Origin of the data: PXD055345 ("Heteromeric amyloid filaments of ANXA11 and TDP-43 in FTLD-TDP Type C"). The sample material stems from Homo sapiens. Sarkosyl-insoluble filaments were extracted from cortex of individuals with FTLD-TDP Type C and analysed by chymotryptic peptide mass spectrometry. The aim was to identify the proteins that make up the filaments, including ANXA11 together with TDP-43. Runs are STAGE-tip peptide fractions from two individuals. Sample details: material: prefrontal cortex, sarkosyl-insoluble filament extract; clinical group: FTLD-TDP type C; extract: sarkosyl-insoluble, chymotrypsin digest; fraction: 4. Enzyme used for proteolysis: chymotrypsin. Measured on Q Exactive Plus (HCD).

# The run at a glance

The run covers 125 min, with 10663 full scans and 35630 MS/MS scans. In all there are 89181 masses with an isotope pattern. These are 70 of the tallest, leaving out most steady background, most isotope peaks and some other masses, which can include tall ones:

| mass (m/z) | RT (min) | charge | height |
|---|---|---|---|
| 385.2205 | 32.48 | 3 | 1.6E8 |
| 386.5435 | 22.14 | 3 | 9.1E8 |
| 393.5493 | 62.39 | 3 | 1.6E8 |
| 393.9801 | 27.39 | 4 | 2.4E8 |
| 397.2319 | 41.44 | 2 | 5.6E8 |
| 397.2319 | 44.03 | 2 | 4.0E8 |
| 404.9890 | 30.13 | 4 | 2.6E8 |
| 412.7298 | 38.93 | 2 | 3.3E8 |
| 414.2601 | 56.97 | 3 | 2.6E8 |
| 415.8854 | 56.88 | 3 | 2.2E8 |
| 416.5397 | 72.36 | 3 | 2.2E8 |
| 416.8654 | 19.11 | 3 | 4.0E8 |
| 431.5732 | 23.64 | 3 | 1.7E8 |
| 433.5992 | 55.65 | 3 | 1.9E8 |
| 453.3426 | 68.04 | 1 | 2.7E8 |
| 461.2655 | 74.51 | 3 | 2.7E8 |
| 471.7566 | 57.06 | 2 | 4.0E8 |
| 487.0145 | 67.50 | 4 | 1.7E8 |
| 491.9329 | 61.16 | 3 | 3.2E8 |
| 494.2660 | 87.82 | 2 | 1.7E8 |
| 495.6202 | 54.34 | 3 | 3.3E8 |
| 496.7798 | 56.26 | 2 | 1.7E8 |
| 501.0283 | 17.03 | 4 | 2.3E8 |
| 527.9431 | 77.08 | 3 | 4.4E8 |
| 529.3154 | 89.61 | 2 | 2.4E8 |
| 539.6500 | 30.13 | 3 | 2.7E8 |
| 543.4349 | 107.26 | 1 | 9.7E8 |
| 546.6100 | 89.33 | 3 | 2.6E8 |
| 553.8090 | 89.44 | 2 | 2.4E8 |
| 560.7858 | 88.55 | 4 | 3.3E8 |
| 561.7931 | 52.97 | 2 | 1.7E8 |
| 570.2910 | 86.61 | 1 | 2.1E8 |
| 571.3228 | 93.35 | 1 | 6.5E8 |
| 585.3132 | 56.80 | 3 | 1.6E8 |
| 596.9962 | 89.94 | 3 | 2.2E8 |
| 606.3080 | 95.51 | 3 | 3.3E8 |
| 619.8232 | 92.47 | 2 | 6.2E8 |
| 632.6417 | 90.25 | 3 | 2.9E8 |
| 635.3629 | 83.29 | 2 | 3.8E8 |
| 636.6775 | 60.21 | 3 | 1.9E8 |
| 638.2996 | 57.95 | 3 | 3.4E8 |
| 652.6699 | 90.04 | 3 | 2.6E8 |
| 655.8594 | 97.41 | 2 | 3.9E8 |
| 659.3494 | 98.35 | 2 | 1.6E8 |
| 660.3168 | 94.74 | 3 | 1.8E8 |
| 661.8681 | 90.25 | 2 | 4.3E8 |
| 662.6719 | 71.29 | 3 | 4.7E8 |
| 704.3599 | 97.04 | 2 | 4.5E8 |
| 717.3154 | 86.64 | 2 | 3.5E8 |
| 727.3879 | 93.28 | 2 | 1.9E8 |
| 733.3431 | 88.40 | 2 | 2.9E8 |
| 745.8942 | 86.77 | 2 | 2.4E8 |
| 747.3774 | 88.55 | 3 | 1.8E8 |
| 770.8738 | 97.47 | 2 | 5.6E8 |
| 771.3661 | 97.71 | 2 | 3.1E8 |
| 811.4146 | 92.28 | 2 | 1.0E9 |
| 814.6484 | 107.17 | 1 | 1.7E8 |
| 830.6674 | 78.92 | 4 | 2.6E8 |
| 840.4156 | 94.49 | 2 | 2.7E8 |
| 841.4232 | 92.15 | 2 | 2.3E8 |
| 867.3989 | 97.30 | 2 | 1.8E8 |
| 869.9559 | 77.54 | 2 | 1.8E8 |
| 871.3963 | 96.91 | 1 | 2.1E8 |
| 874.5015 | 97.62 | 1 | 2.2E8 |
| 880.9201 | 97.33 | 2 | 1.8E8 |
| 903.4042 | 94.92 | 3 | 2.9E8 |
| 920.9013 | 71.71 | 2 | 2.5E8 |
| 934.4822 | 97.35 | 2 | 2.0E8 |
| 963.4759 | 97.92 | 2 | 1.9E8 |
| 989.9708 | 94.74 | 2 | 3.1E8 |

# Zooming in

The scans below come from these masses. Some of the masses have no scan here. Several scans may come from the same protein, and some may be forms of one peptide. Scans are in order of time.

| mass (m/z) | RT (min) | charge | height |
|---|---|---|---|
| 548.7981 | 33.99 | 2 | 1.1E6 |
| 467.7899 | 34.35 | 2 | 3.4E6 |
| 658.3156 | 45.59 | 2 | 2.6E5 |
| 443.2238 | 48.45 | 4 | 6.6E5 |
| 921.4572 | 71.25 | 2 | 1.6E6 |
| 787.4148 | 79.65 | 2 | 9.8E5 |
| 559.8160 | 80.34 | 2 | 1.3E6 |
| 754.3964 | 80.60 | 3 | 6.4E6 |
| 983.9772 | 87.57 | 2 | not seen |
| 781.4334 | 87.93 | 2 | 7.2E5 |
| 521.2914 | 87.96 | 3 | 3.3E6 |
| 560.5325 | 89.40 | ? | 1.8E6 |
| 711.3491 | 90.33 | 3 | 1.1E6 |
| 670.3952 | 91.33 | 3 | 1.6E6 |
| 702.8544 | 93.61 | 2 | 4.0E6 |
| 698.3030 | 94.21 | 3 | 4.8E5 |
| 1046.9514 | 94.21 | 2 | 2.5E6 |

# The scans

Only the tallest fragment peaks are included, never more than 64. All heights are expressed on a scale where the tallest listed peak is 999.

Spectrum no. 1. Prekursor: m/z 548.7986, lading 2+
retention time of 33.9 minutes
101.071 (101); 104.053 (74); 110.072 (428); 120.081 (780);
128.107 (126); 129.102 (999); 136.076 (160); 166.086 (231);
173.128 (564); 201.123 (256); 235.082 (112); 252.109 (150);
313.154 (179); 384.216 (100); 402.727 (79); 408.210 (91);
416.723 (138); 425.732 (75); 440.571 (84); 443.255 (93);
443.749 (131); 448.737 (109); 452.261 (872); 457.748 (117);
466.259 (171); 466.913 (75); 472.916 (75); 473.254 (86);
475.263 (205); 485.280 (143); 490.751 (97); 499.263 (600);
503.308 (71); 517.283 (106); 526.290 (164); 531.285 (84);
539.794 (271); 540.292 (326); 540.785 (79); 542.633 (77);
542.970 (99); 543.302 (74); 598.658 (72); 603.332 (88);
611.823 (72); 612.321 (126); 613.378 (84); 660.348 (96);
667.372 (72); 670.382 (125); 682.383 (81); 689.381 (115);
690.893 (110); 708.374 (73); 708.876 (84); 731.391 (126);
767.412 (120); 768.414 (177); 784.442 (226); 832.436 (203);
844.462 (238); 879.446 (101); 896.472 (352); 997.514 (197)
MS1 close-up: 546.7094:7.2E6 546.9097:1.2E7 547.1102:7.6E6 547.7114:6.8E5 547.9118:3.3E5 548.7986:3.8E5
Leading candidate: VTQRKGNFF
Reliability: 99%
Other possibilities: -
From: DAZ-associated protein 2 (DAZAP2, Q15038)
Peak annotations:
* 101.071 = immonium Q
* 120.081 = immonium F
* 166.086 = y_1
* 173.128 = a_2
* 201.123 = b_2
* 313.154 = y_2
* 448.737 = y_7^2+
* 457.748 = b_8-17^2+
* 466.259 = b_8^2+
* 485.280 = b_4
* 490.751 = y_8-17^2+
* 499.263 = y_8^2+
* 539.794 = precursor-18^2+
* 540.292 = precursor-18^2+ isotope
* 613.378 = b_5
* 767.412 = b_7-17
* 768.414 = y_6
* 784.442 = b_7
* 879.446 = y_7-17
* 896.472 = y_7
* 997.514 = y_8

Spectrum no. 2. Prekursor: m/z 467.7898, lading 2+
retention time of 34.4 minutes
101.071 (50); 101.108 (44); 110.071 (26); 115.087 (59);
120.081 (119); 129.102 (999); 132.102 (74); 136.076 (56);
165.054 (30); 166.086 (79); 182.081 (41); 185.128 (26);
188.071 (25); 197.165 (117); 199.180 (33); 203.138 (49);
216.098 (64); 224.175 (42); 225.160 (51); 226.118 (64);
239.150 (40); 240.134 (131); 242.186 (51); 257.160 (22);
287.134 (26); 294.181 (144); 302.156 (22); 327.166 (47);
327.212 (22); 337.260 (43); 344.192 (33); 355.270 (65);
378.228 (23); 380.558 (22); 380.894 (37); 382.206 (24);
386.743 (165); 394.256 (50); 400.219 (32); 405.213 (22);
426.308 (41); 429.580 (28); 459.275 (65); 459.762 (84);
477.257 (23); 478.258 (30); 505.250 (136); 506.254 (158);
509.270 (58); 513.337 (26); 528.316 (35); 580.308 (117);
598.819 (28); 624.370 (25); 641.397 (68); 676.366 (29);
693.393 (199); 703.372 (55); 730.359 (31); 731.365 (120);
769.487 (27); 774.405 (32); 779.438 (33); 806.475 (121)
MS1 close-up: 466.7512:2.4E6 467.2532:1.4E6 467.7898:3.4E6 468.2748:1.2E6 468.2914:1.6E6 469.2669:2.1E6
Leading candidate: KLIASQKF
Reliability: 99%
Other possibilities: -
From: AP-1 complex subunit gamma-1 (AP1G1, O43747)
Peak annotations:
* 101.071 = immonium Q
* 101.108 = a_1
* 120.081 = immonium F
* 166.086 = y_1
* 224.175 = b_2-18
* 225.160 = b_2-17
* 242.186 = b_2
* 287.134 = internal-ASQ
* 294.181 = y_2
* 337.260 = b_3-18
* 344.192 = internal-SQK
* 355.270 = b_3
* 400.219 = internal-IASQ
* 405.213 = y_3-17
* 426.308 = b_4
* 459.275 = precursor-17^2+
* 509.270 = y_4
* 513.337 = b_5
* 580.308 = y_5
* 624.370 = b_6-17
* 641.397 = b_6
* 676.366 = y_6-17
* 693.393 = y_6
* 769.487 = b_7
* 806.475 = y_7

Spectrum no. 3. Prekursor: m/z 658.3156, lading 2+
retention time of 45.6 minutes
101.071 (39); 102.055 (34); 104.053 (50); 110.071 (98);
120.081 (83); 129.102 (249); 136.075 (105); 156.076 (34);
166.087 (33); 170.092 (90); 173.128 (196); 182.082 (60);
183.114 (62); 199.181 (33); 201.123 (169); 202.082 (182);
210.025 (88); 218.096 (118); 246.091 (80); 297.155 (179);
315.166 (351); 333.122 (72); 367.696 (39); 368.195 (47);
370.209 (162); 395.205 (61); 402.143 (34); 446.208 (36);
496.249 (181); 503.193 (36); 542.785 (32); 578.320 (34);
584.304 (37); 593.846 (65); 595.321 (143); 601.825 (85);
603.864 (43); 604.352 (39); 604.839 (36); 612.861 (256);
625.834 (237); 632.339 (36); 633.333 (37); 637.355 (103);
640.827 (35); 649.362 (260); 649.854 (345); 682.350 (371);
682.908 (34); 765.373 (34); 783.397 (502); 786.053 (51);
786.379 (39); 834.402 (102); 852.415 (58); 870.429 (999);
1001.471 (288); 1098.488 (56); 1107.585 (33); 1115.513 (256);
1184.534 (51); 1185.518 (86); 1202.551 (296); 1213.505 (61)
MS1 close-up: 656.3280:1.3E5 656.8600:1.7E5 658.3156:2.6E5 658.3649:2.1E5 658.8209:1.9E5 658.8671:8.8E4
Leading candidate: ISNMSTSVTRGY
Reliability: 99%
Other possibilities: -
From: AP-1 complex subunit gamma-1 (AP1G1, O43747)
Peak annotations:
* 104.053 = immonium M
* 136.075 = immonium Y
* 173.128 = a_2
* 182.082 = y_1
* 183.114 = b_2-18
* 201.123 = b_2
* 202.082 = internal-SN
* 218.096 = internal-NM-28
* 246.091 = internal-NM
* 297.155 = b_3-18
* 315.166 = b_3
* 333.122 = internal-SNM
* 395.205 = y_3
* 446.208 = b_4
* 496.249 = y_4
* 595.321 = y_5
* 682.350 = y_6
* 783.397 = y_7
* 852.415 = y_8-18
* 870.429 = y_8
* 1001.471 = y_9
* 1098.488 = y_10-17
* 1115.513 = y_10
* 1184.534 = y_11-18
* 1185.518 = y_11-17
* 1202.551 = y_11

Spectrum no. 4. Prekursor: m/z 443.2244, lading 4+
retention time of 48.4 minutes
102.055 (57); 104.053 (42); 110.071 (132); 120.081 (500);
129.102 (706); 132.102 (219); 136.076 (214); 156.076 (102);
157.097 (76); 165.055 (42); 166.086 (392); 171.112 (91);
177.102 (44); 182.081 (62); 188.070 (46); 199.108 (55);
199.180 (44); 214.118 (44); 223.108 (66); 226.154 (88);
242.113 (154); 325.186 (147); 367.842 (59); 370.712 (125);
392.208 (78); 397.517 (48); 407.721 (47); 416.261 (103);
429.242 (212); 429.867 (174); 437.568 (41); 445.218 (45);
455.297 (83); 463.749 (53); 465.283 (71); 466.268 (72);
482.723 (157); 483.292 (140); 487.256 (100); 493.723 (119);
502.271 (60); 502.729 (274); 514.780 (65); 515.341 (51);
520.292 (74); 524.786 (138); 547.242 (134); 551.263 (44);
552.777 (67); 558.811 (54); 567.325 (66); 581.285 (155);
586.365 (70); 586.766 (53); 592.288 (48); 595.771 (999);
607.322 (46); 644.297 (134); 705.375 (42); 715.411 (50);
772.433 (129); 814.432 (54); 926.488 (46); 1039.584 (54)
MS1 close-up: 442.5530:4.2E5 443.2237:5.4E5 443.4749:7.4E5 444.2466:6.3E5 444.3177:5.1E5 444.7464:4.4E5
Leading candidate: KIPGSPPESMGRGRDW
Reliability: 90%
Other possibilities: -
From: Rab GDP dissociation inhibitor beta (GDI2, P50395)
Peak annotations:
* 102.055 = immonium E
* 104.053 = immonium M
* 242.113 = internal-PGS
* 397.517 = y_10^3+
* 429.867 = y_11^3+
* 455.297 = a_5
* 465.283 = b_5-18
* 466.268 = b_5-17
* 482.723 = y_8^2+
* 483.292 = b_5
* 547.242 = y_9^2+
* 586.766 = y_10-18^2+
* 595.771 = y_10^2+
* 644.297 = y_11^2+

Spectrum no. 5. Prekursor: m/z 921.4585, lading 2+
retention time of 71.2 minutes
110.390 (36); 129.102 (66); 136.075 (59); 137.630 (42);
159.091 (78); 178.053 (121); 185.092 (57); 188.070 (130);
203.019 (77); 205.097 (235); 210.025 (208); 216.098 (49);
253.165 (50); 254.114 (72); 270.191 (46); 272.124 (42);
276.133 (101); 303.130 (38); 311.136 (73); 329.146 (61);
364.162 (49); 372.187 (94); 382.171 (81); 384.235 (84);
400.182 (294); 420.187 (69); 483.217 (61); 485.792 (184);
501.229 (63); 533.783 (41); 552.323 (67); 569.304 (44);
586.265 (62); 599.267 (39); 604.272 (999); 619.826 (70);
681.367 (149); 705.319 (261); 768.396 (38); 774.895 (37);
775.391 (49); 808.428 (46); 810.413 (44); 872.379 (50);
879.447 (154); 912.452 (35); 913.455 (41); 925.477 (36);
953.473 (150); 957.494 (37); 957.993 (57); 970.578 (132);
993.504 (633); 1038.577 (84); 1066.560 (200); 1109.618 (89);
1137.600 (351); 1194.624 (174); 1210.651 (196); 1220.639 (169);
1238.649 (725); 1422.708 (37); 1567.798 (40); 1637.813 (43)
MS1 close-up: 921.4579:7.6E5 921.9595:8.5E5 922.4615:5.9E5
Leading candidate: IRNPAESGQLATPSSGAW
Reliability: 99%
Other possibilities: -
From: Proline-rich transmembrane protein 3 (PRRT3, Q5FWE3)
Peak annotations:
* 159.091 = immonium W
* 185.092 = internal-PS
* 205.097 = y_1
* 216.098 = internal-SGA
* 253.165 = b_2-17
* 254.114 = internal-PSS-18
* 270.191 = b_2
* 272.124 = internal-PSS
* 276.133 = y_2
* 303.130 = internal-SSGA
* 329.146 = internal-PSSG
* 384.235 = b_3
* 400.182 = internal-PSSGA
* 420.187 = y_4
* 533.783 = b_10^2+
* 552.323 = b_5
* 569.304 = b_11^2+
* 586.265 = y_6-18
* 604.272 = y_6
* 619.826 = b_12^2+
* 681.367 = b_6
* 705.319 = y_7
* 768.396 = b_7
* 774.895 = b_16-18^2+
* 775.391 = b_16-17^2+
* 810.413 = b_17-18^2+
* 912.452 = precursor-18^2+
* 925.477 = a_9
* 953.473 = b_9
* 1066.560 = b_10
* 1137.600 = b_11
* 1210.651 = a_12
* 1220.639 = b_12-18
* 1238.649 = b_12
* 1637.813 = b_17

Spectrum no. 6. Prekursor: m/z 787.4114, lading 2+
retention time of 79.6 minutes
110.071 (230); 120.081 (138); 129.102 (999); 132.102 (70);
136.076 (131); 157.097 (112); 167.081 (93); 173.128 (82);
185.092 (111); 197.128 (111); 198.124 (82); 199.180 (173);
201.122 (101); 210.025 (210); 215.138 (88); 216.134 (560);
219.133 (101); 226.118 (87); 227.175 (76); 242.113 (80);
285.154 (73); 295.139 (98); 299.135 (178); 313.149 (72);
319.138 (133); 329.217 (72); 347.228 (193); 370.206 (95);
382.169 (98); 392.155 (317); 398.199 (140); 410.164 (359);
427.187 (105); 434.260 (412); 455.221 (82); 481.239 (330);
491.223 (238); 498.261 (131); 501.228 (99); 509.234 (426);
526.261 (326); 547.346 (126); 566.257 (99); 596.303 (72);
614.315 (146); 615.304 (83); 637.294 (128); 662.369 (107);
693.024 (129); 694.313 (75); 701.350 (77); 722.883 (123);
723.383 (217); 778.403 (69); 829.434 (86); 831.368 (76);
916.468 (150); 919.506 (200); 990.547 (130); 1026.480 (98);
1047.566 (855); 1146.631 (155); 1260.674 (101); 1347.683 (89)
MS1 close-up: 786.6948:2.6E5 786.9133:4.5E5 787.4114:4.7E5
Leading candidate: AGPSNVGAGSLDISKSL with an M+1 precursor
Reliability: 90%
Other possibilities: -
From: Proline-rich transmembrane protein 3 (PRRT3, Q5FWE3)
Peak annotations:
* 129.102 = internal-VG-28
* 132.102 = y_1
* 157.097 = internal-VG
* 167.081 = internal-PS-18
* 185.092 = internal-PS
* 198.124 = a_3
* 201.122 = y_2-18
* 216.134 = internal-SK
* 219.133 = y_2
* 226.118 = b_3
* 242.113 = internal-GPS
* 285.154 = a_4
* 295.139 = b_4-18
* 299.135 = internal-PSN
* 313.149 = b_4
* 329.217 = y_3-18
* 347.228 = y_3
* 398.199 = internal-PSNV
* 410.164 = b_5-17
* 427.187 = b_5
* 434.260 = y_4
* 455.221 = internal-PSNVG
* 498.261 = a_6
* 509.234 = b_6-17
* 526.261 = b_6
* 547.346 = y_5
* 566.257 = b_7-17
* 637.294 = b_8-17
* 662.369 = y_6
* 694.313 = b_9-17
* 722.883 = y_15^2+
* 723.383 = y_15^2+ isotope
* 778.403 = precursor-17^2+
* 919.506 = y_9
* 990.547 = y_10
* 1026.480 = b_12
* 1047.566 = y_11
* 1146.631 = y_12
* 1260.674 = y_13

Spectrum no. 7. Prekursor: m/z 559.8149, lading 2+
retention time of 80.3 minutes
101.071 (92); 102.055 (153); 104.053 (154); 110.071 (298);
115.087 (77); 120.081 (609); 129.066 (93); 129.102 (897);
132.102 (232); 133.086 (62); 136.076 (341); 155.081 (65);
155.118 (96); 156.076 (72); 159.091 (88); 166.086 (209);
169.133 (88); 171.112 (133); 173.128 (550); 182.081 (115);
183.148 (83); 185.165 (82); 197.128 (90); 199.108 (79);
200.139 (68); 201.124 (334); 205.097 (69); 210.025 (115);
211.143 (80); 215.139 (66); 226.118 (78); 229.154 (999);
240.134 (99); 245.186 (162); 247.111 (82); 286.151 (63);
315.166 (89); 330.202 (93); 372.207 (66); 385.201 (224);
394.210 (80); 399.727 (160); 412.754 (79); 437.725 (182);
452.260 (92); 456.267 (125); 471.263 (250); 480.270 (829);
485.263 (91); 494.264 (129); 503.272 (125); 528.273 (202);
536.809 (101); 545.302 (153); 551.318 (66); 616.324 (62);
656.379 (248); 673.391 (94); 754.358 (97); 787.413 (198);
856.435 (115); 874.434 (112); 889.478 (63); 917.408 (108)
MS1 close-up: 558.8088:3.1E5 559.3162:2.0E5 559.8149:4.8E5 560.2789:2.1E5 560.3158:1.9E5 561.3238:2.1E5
Leading candidate: (+42.01)-SRIEKMSIL
Reliability: 90%
Other possibilities: -
From: DNA repair protein RAD50 (RAD50, Q92878)
Peak annotations:
* 102.055 = a_1
* 104.053 = immonium M
* 132.102 = y_1
* 245.186 = y_2
* 286.151 = b_2
* 385.201 = b_6-18^2+
* 394.210 = b_6^2+
* 437.725 = b_7^2+
* 485.263 = b_8-18^2+
* 494.264 = b_8^2+
* 528.273 = b_4
* 656.379 = b_5
* 787.413 = b_6
* 856.435 = b_7-18

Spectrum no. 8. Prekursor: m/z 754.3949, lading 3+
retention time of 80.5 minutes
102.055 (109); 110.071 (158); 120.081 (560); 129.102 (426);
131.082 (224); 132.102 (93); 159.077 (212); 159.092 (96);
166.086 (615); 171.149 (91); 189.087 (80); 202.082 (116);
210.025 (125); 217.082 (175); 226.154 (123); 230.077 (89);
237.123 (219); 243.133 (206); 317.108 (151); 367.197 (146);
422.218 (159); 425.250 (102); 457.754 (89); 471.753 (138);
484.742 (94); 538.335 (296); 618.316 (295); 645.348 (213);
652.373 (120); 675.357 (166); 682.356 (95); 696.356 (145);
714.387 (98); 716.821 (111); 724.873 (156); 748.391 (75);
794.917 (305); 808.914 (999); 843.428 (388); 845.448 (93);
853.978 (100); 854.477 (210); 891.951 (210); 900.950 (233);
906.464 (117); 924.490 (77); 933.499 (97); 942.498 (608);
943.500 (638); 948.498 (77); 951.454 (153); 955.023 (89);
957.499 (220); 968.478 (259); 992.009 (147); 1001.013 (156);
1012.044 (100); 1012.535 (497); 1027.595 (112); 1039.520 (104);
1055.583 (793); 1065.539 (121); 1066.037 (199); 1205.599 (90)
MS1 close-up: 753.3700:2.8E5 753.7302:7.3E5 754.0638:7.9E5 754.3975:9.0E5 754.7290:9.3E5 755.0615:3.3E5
Leading candidate: GRGPQGGPGLSRN(+0.98)GVGPAPSLSEL
Reliability: 75%
Other possibilities: -
From: Proline-rich transmembrane protein 3 (PRRT3, Q5FWE3), if the peptide is right
Peak annotations:
* 102.055 = immonium E
* 132.102 = y_1
* 243.133 = y_2-18
* 618.316 = b_13^2+
* 645.348 = y_6
* 696.356 = b_15^2+
* 724.873 = b_16^2+
* 748.391 = precursor-18^3+
* 808.914 = b_18^2+
* 891.951 = b_20-18^2+
* 900.950 = b_20^2+
* 948.498 = b_21-18^2+
* 957.499 = b_21^2+
* 992.009 = b_22-18^2+
* 1001.013 = b_22^2+
* 1065.539 = b_23^2+
* 1066.037 = b_23^2+ isotope

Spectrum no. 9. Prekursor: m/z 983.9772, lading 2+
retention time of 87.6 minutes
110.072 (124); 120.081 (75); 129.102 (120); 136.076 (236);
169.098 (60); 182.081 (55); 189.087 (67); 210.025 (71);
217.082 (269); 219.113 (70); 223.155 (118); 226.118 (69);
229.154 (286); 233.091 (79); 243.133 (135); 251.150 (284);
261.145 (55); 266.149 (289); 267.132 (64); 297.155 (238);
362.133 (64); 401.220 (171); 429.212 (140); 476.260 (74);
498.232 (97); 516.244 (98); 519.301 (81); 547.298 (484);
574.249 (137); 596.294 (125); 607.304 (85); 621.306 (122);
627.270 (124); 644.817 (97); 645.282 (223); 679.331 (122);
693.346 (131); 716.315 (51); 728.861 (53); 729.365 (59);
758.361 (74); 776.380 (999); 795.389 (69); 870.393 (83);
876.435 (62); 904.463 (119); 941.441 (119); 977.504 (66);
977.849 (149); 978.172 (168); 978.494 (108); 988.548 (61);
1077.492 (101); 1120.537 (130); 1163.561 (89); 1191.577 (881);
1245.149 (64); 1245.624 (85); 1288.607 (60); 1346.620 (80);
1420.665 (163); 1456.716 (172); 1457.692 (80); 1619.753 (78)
Leading candidate: HLPQAPPYTDAPPAYSEL
Reliability: 99%
Other possibilities: -
From: DAZ-associated protein 2 (DAZAP2, Q15038)
Peak annotations:
* 110.072 = immonium H
* 136.076 = immonium Y
* 169.098 = internal-AP
* 189.087 = internal-TD-28
* 217.082 = internal-TD
* 223.155 = a_2
* 226.118 = internal-PQ
* 243.133 = y_2-18
* 251.150 = b_2
* 261.145 = y_2
* 266.149 = internal-APP
* 297.155 = internal-PQA
* 429.212 = internal-APPY
* 476.260 = b_4
* 516.244 = internal-PPAYS
* 519.301 = a_5
* 547.298 = b_5
* 574.249 = internal-PPYTD
* 596.294 = b_11^2+
* 644.817 = b_12^2+
* 645.282 = internal-PPYTDA
* 679.331 = y_6
* 693.346 = b_13^2+
* 728.861 = b_14^2+
* 729.365 = b_14^2+ isotope
* 758.361 = y_7-18
* 776.380 = y_7
* 904.463 = b_8
* 1120.537 = b_10
* 1191.577 = b_11
* 1420.665 = y_13
* 1456.716 = b_14
* 1619.753 = y_15

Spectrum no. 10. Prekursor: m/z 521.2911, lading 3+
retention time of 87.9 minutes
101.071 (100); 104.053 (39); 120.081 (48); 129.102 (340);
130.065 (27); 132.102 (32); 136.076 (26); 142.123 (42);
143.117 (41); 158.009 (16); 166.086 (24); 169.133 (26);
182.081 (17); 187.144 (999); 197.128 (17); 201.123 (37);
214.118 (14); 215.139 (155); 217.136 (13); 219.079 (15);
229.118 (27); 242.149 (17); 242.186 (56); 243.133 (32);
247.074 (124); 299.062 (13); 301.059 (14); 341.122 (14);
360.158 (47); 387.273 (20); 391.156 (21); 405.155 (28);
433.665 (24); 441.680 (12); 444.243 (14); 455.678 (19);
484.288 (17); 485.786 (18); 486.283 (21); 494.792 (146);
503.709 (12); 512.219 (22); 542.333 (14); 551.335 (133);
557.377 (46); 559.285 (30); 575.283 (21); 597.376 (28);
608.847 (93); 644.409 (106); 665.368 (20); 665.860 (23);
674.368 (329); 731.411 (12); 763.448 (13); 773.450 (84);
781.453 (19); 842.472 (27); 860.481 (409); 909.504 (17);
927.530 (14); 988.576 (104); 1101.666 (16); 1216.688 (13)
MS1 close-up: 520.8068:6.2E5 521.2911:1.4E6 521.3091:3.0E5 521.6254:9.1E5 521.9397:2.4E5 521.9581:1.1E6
Leading candidate: TIMDIKSESGLRVL
Reliability: 99%
Other possibilities: -
From: AP-1 complex subunit gamma-1 (AP1G1, O43747)
Peak annotations:
* 104.053 = immonium M
* 132.102 = y_1
* 187.144 = a_2
* 197.128 = b_2-18
* 215.139 = b_2
* 219.079 = internal-MD-28
* 242.186 = internal-IK
* 247.074 = internal-MD
* 360.158 = internal-IMD
* 387.273 = y_3
* 485.786 = y_9-18^2+
* 486.283 = y_9-17^2+
* 494.792 = y_9^2+
* 542.333 = y_10-18^2+
* 551.335 = y_10^2+
* 557.377 = y_5
* 608.847 = y_11^2+
* 644.409 = y_6
* 665.368 = y_12-18^2+
* 665.860 = y_12-17^2+
* 674.368 = y_12^2+
* 773.450 = y_7
* 842.472 = y_8-18
* 860.481 = y_8
* 988.576 = y_9
* 1101.666 = y_10
* 1216.688 = y_11
Apparently also in the isolation window: LDVRIPSQL/2 at m/z 520.81, with b_2 229.118, y_4 444.243, b_4 484.288, b_7 781.453, y_8 927.530

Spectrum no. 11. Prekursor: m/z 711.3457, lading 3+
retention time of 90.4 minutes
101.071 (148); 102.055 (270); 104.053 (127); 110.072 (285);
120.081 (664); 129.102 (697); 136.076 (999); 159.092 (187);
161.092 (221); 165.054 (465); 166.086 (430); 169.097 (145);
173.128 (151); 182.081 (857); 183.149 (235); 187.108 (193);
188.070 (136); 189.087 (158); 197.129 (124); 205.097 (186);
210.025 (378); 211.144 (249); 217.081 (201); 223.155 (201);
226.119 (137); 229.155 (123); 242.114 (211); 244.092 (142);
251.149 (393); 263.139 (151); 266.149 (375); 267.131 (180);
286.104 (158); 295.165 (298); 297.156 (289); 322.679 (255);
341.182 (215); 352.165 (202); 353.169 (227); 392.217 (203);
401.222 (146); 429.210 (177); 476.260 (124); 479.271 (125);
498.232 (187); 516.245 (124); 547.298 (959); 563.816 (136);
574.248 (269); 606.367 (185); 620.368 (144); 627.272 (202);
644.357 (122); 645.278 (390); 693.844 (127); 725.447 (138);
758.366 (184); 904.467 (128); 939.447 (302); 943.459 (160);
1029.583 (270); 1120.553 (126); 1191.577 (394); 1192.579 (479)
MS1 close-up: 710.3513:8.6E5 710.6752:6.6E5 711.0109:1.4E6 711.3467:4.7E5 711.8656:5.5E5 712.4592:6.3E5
Leading candidate: HLPQAPPYTDAPPAYSELY with an M+2 precursor
Reliability: 99%
Other possibilities: -
From: DAZ-associated protein 2 (DAZAP2, Q15038)
Peak annotations:
* 101.071 = immonium Q
* 102.055 = immonium E
* 110.072 = immonium H
* 136.076 = immonium Y
* 182.081 = y_1
* 223.155 = a_2
* 251.149 = b_2
* 266.149 = internal-APP
* 295.165 = y_2
* 297.156 = internal-PQA
* 322.679 = b_6^2+
* 429.210 = internal-APPY
* 476.260 = b_4
* 516.245 = internal-PPAYS
* 547.298 = b_5
* 574.248 = internal-PPYTD
* 644.357 = b_6
* 904.467 = b_8
* 939.447 = y_8
* 1191.577 = b_11
* 1192.579 = b_11 isotope

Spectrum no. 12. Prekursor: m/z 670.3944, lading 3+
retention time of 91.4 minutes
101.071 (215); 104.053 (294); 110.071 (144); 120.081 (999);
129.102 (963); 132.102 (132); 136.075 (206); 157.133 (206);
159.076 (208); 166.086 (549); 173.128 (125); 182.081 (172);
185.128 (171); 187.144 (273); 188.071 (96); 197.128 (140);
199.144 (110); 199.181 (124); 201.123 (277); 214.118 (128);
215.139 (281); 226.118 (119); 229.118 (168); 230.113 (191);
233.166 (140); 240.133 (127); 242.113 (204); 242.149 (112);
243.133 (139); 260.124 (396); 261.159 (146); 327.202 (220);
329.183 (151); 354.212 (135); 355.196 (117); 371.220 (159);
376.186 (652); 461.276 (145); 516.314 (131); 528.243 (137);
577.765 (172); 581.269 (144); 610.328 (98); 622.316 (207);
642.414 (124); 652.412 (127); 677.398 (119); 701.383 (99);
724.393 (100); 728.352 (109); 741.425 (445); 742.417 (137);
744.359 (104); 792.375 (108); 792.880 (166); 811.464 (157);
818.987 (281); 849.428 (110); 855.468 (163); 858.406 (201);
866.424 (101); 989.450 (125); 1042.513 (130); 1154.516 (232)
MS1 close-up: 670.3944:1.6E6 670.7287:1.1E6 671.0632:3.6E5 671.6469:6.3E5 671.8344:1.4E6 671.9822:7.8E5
Leading candidate: TGTITQVIKVLNPQKQQL
Reliability: 90%
Other possibilities: -
From: AP-1 complex subunit gamma-1 (AP1G1, O43747)
Peak annotations:
* 101.071 = immonium Q
* 132.102 = y_1
* 159.076 = b_2
* 242.113 = b_3-18
* 242.149 = y_2-18
* 243.133 = y_2-17
* 260.124 = b_3
* 355.196 = b_4-18
* 371.220 = y_6^2+
* 516.314 = y_4
* 701.383 = b_7
* 724.393 = y_6-17
* 741.425 = y_6
* 818.987 = y_14^2+
* 855.468 = y_7

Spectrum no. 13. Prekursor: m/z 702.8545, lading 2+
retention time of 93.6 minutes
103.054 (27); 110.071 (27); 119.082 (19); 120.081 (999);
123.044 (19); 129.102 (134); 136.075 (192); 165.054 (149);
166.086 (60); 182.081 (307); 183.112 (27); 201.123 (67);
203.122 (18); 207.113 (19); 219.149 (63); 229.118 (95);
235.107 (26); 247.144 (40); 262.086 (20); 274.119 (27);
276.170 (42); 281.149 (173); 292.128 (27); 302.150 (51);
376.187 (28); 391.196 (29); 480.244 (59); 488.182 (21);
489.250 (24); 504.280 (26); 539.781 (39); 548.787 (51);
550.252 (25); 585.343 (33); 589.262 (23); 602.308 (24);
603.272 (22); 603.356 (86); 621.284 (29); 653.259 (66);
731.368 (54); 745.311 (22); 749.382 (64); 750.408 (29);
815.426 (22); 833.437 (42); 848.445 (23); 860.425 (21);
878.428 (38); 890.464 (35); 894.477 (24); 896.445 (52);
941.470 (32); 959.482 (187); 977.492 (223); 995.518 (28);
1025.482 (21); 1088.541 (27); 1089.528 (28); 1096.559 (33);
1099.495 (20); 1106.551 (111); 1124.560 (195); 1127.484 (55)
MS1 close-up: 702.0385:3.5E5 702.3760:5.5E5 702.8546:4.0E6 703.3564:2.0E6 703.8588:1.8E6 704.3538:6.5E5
Leading candidate: LDFKVTEGSFVY
Reliability: 99%
Other possibilities: -
From: Rab GDP dissociation inhibitor beta (GDI2, P50395)
Peak annotations:
* 120.081 = immonium F
* 136.075 = immonium Y
* 182.081 = y_1
* 201.123 = a_2
* 207.113 = internal-SF-28
* 219.149 = internal-FV-28
* 229.118 = b_2
* 235.107 = internal-SF
* 247.144 = internal-FV
* 274.119 = internal-GSF-18
* 276.170 = internal-FK
* 281.149 = y_2
* 292.128 = internal-GSF
* 376.187 = b_3
* 391.196 = internal-DFK
* 480.244 = b_9-18^2+
* 489.250 = b_9^2+
* 504.280 = b_4
* 585.343 = b_5-18
* 815.426 = b_7-18
* 833.437 = b_7
* 890.464 = b_8
* 959.482 = b_9-18
* 977.492 = b_9
* 1096.559 = a_10
* 1106.551 = b_10-18
* 1124.560 = b_10

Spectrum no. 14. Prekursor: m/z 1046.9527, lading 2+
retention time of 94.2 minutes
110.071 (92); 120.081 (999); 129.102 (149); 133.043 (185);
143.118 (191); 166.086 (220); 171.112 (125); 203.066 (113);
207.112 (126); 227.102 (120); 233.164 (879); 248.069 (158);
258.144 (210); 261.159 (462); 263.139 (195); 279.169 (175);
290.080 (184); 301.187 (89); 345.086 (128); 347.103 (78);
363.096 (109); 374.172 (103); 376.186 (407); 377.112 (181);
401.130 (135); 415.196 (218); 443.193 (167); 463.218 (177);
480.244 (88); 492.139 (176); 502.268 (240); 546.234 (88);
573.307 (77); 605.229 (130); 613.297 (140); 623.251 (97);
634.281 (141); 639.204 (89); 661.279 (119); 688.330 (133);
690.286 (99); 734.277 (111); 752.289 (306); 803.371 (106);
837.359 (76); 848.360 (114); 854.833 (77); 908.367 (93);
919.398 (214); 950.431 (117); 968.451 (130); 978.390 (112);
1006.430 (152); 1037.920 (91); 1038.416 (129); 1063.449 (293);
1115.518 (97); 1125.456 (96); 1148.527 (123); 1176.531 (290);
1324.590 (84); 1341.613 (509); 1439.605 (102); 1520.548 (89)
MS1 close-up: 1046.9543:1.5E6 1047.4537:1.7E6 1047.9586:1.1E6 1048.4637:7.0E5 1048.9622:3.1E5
Leading candidate: FLDSC(+57.02)EPEFKADC(+57.02)ASGIF
Reliability: 99%
Other possibilities: -
From: AP-1 complex subunit gamma-1 (AP1G1, O43747)
Peak annotations:
* 120.081 = immonium F
* 133.043 = immonium C(cam)
* 143.118 = internal-GI-28
* 166.086 = y_1
* 171.112 = internal-GI
* 203.066 = internal-DS
* 227.102 = internal-EP
* 233.164 = a_2
* 248.069 = internal-SC(+57.02)
* 258.144 = internal-SGI
* 261.159 = b_2
* 279.169 = y_2
* 290.080 = internal-C(+57.02)E
* 345.086 = internal-DSC(+57.02)-18
* 347.103 = internal-ADC(+57.02)
* 363.096 = internal-DSC(+57.02)
* 374.172 = internal-PEF
* 376.186 = b_3
* 377.112 = internal-SC(+57.02)E
* 463.218 = b_4
* 492.139 = internal-DSC(+57.02)E
* 502.268 = internal-PEFK
* 573.307 = internal-PEFKA
* 623.251 = b_5
* 688.330 = internal-PEFKAD
* 734.277 = b_6-18
* 752.289 = b_6
* 908.367 = y_16-17^2+
* 950.431 = y_9-18
* 968.451 = y_9
* 978.390 = b_8
* 1115.518 = y_10
* 1125.456 = b_9
* 1324.590 = b_11
* 1341.613 = y_12
* 1439.605 = b_12

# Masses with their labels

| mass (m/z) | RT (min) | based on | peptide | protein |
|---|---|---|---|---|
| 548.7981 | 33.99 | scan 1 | VTQRKGNFF | DAZAP2 |
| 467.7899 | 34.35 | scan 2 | KLIASQKF | AP1G1 |
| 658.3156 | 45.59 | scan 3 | ISNMSTSVTRGY | AP1G1 |
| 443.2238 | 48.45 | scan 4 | KIPGSPPESMGRGRDW | GDI2 |
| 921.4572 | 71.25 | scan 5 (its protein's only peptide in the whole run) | IRNPAESGQLATPSSGAW | PRRT3 (rests on one peptide) |
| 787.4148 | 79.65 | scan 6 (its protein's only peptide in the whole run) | AGPSNVGAGSLDISKSL with an M+1 precursor | PRRT3 (rests on one peptide) |
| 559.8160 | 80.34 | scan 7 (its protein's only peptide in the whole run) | (+42.01)-SRIEKMSIL | RAD50 (rests on one peptide) |
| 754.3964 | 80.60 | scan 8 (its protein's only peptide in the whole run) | GRGPQGGPGLSRN(+0.98)GVGPAPSLSEL (uncertain) | PRRT3, if the peptide is right (rests on one peptide) |
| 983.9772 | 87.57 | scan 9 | HLPQAPPYTDAPPAYSEL | DAZAP2 |
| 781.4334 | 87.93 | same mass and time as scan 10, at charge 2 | TIMDIKSESGLRVL | AP1G1 |
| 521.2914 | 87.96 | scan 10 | TIMDIKSESGLRVL | AP1G1 |
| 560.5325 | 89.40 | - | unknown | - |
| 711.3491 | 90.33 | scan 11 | HLPQAPPYTDAPPAYSELY with an M+2 precursor | DAZAP2 |
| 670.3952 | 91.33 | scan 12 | TGTITQVIKVLNPQKQQL | AP1G1 |
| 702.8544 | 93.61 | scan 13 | LDFKVTEGSFVY | GDI2 |
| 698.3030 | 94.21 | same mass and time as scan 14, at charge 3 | FLDSC(+57.02)EPEFKADC(+57.02)ASGIF | AP1G1 |
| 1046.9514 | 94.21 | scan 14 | FLDSC(+57.02)EPEFKADC(+57.02)ASGIF | AP1G1 |

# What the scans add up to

- Scans 1, 9 and 11: 3 peptides of DAZ-associated protein 2 (DAZAP2, Q15038). These scans cover residues 28-46 and 149-157 of its 168 residues.
- Scans 2, 3, 10, 12 and 14: 5 peptides of AP-1 complex subunit gamma-1 (AP1G1, O43747). These scans cover residues 72-79, 295-308, 388-405, 514-525 and 775-792 of its 822 residues.
- Scans 4 and 13: 2 peptides of Rab GDP dissociation inhibitor beta (GDI2, P50395). These scans cover residues 57-72 and 100-111 of its 445 residues.
- Scans 5 and 6: 2 peptides of Proline-rich transmembrane protein 3 (PRRT3, Q5FWE3). These scans cover residues 738-772 of its 981 residues. Scan 8 may belong here too.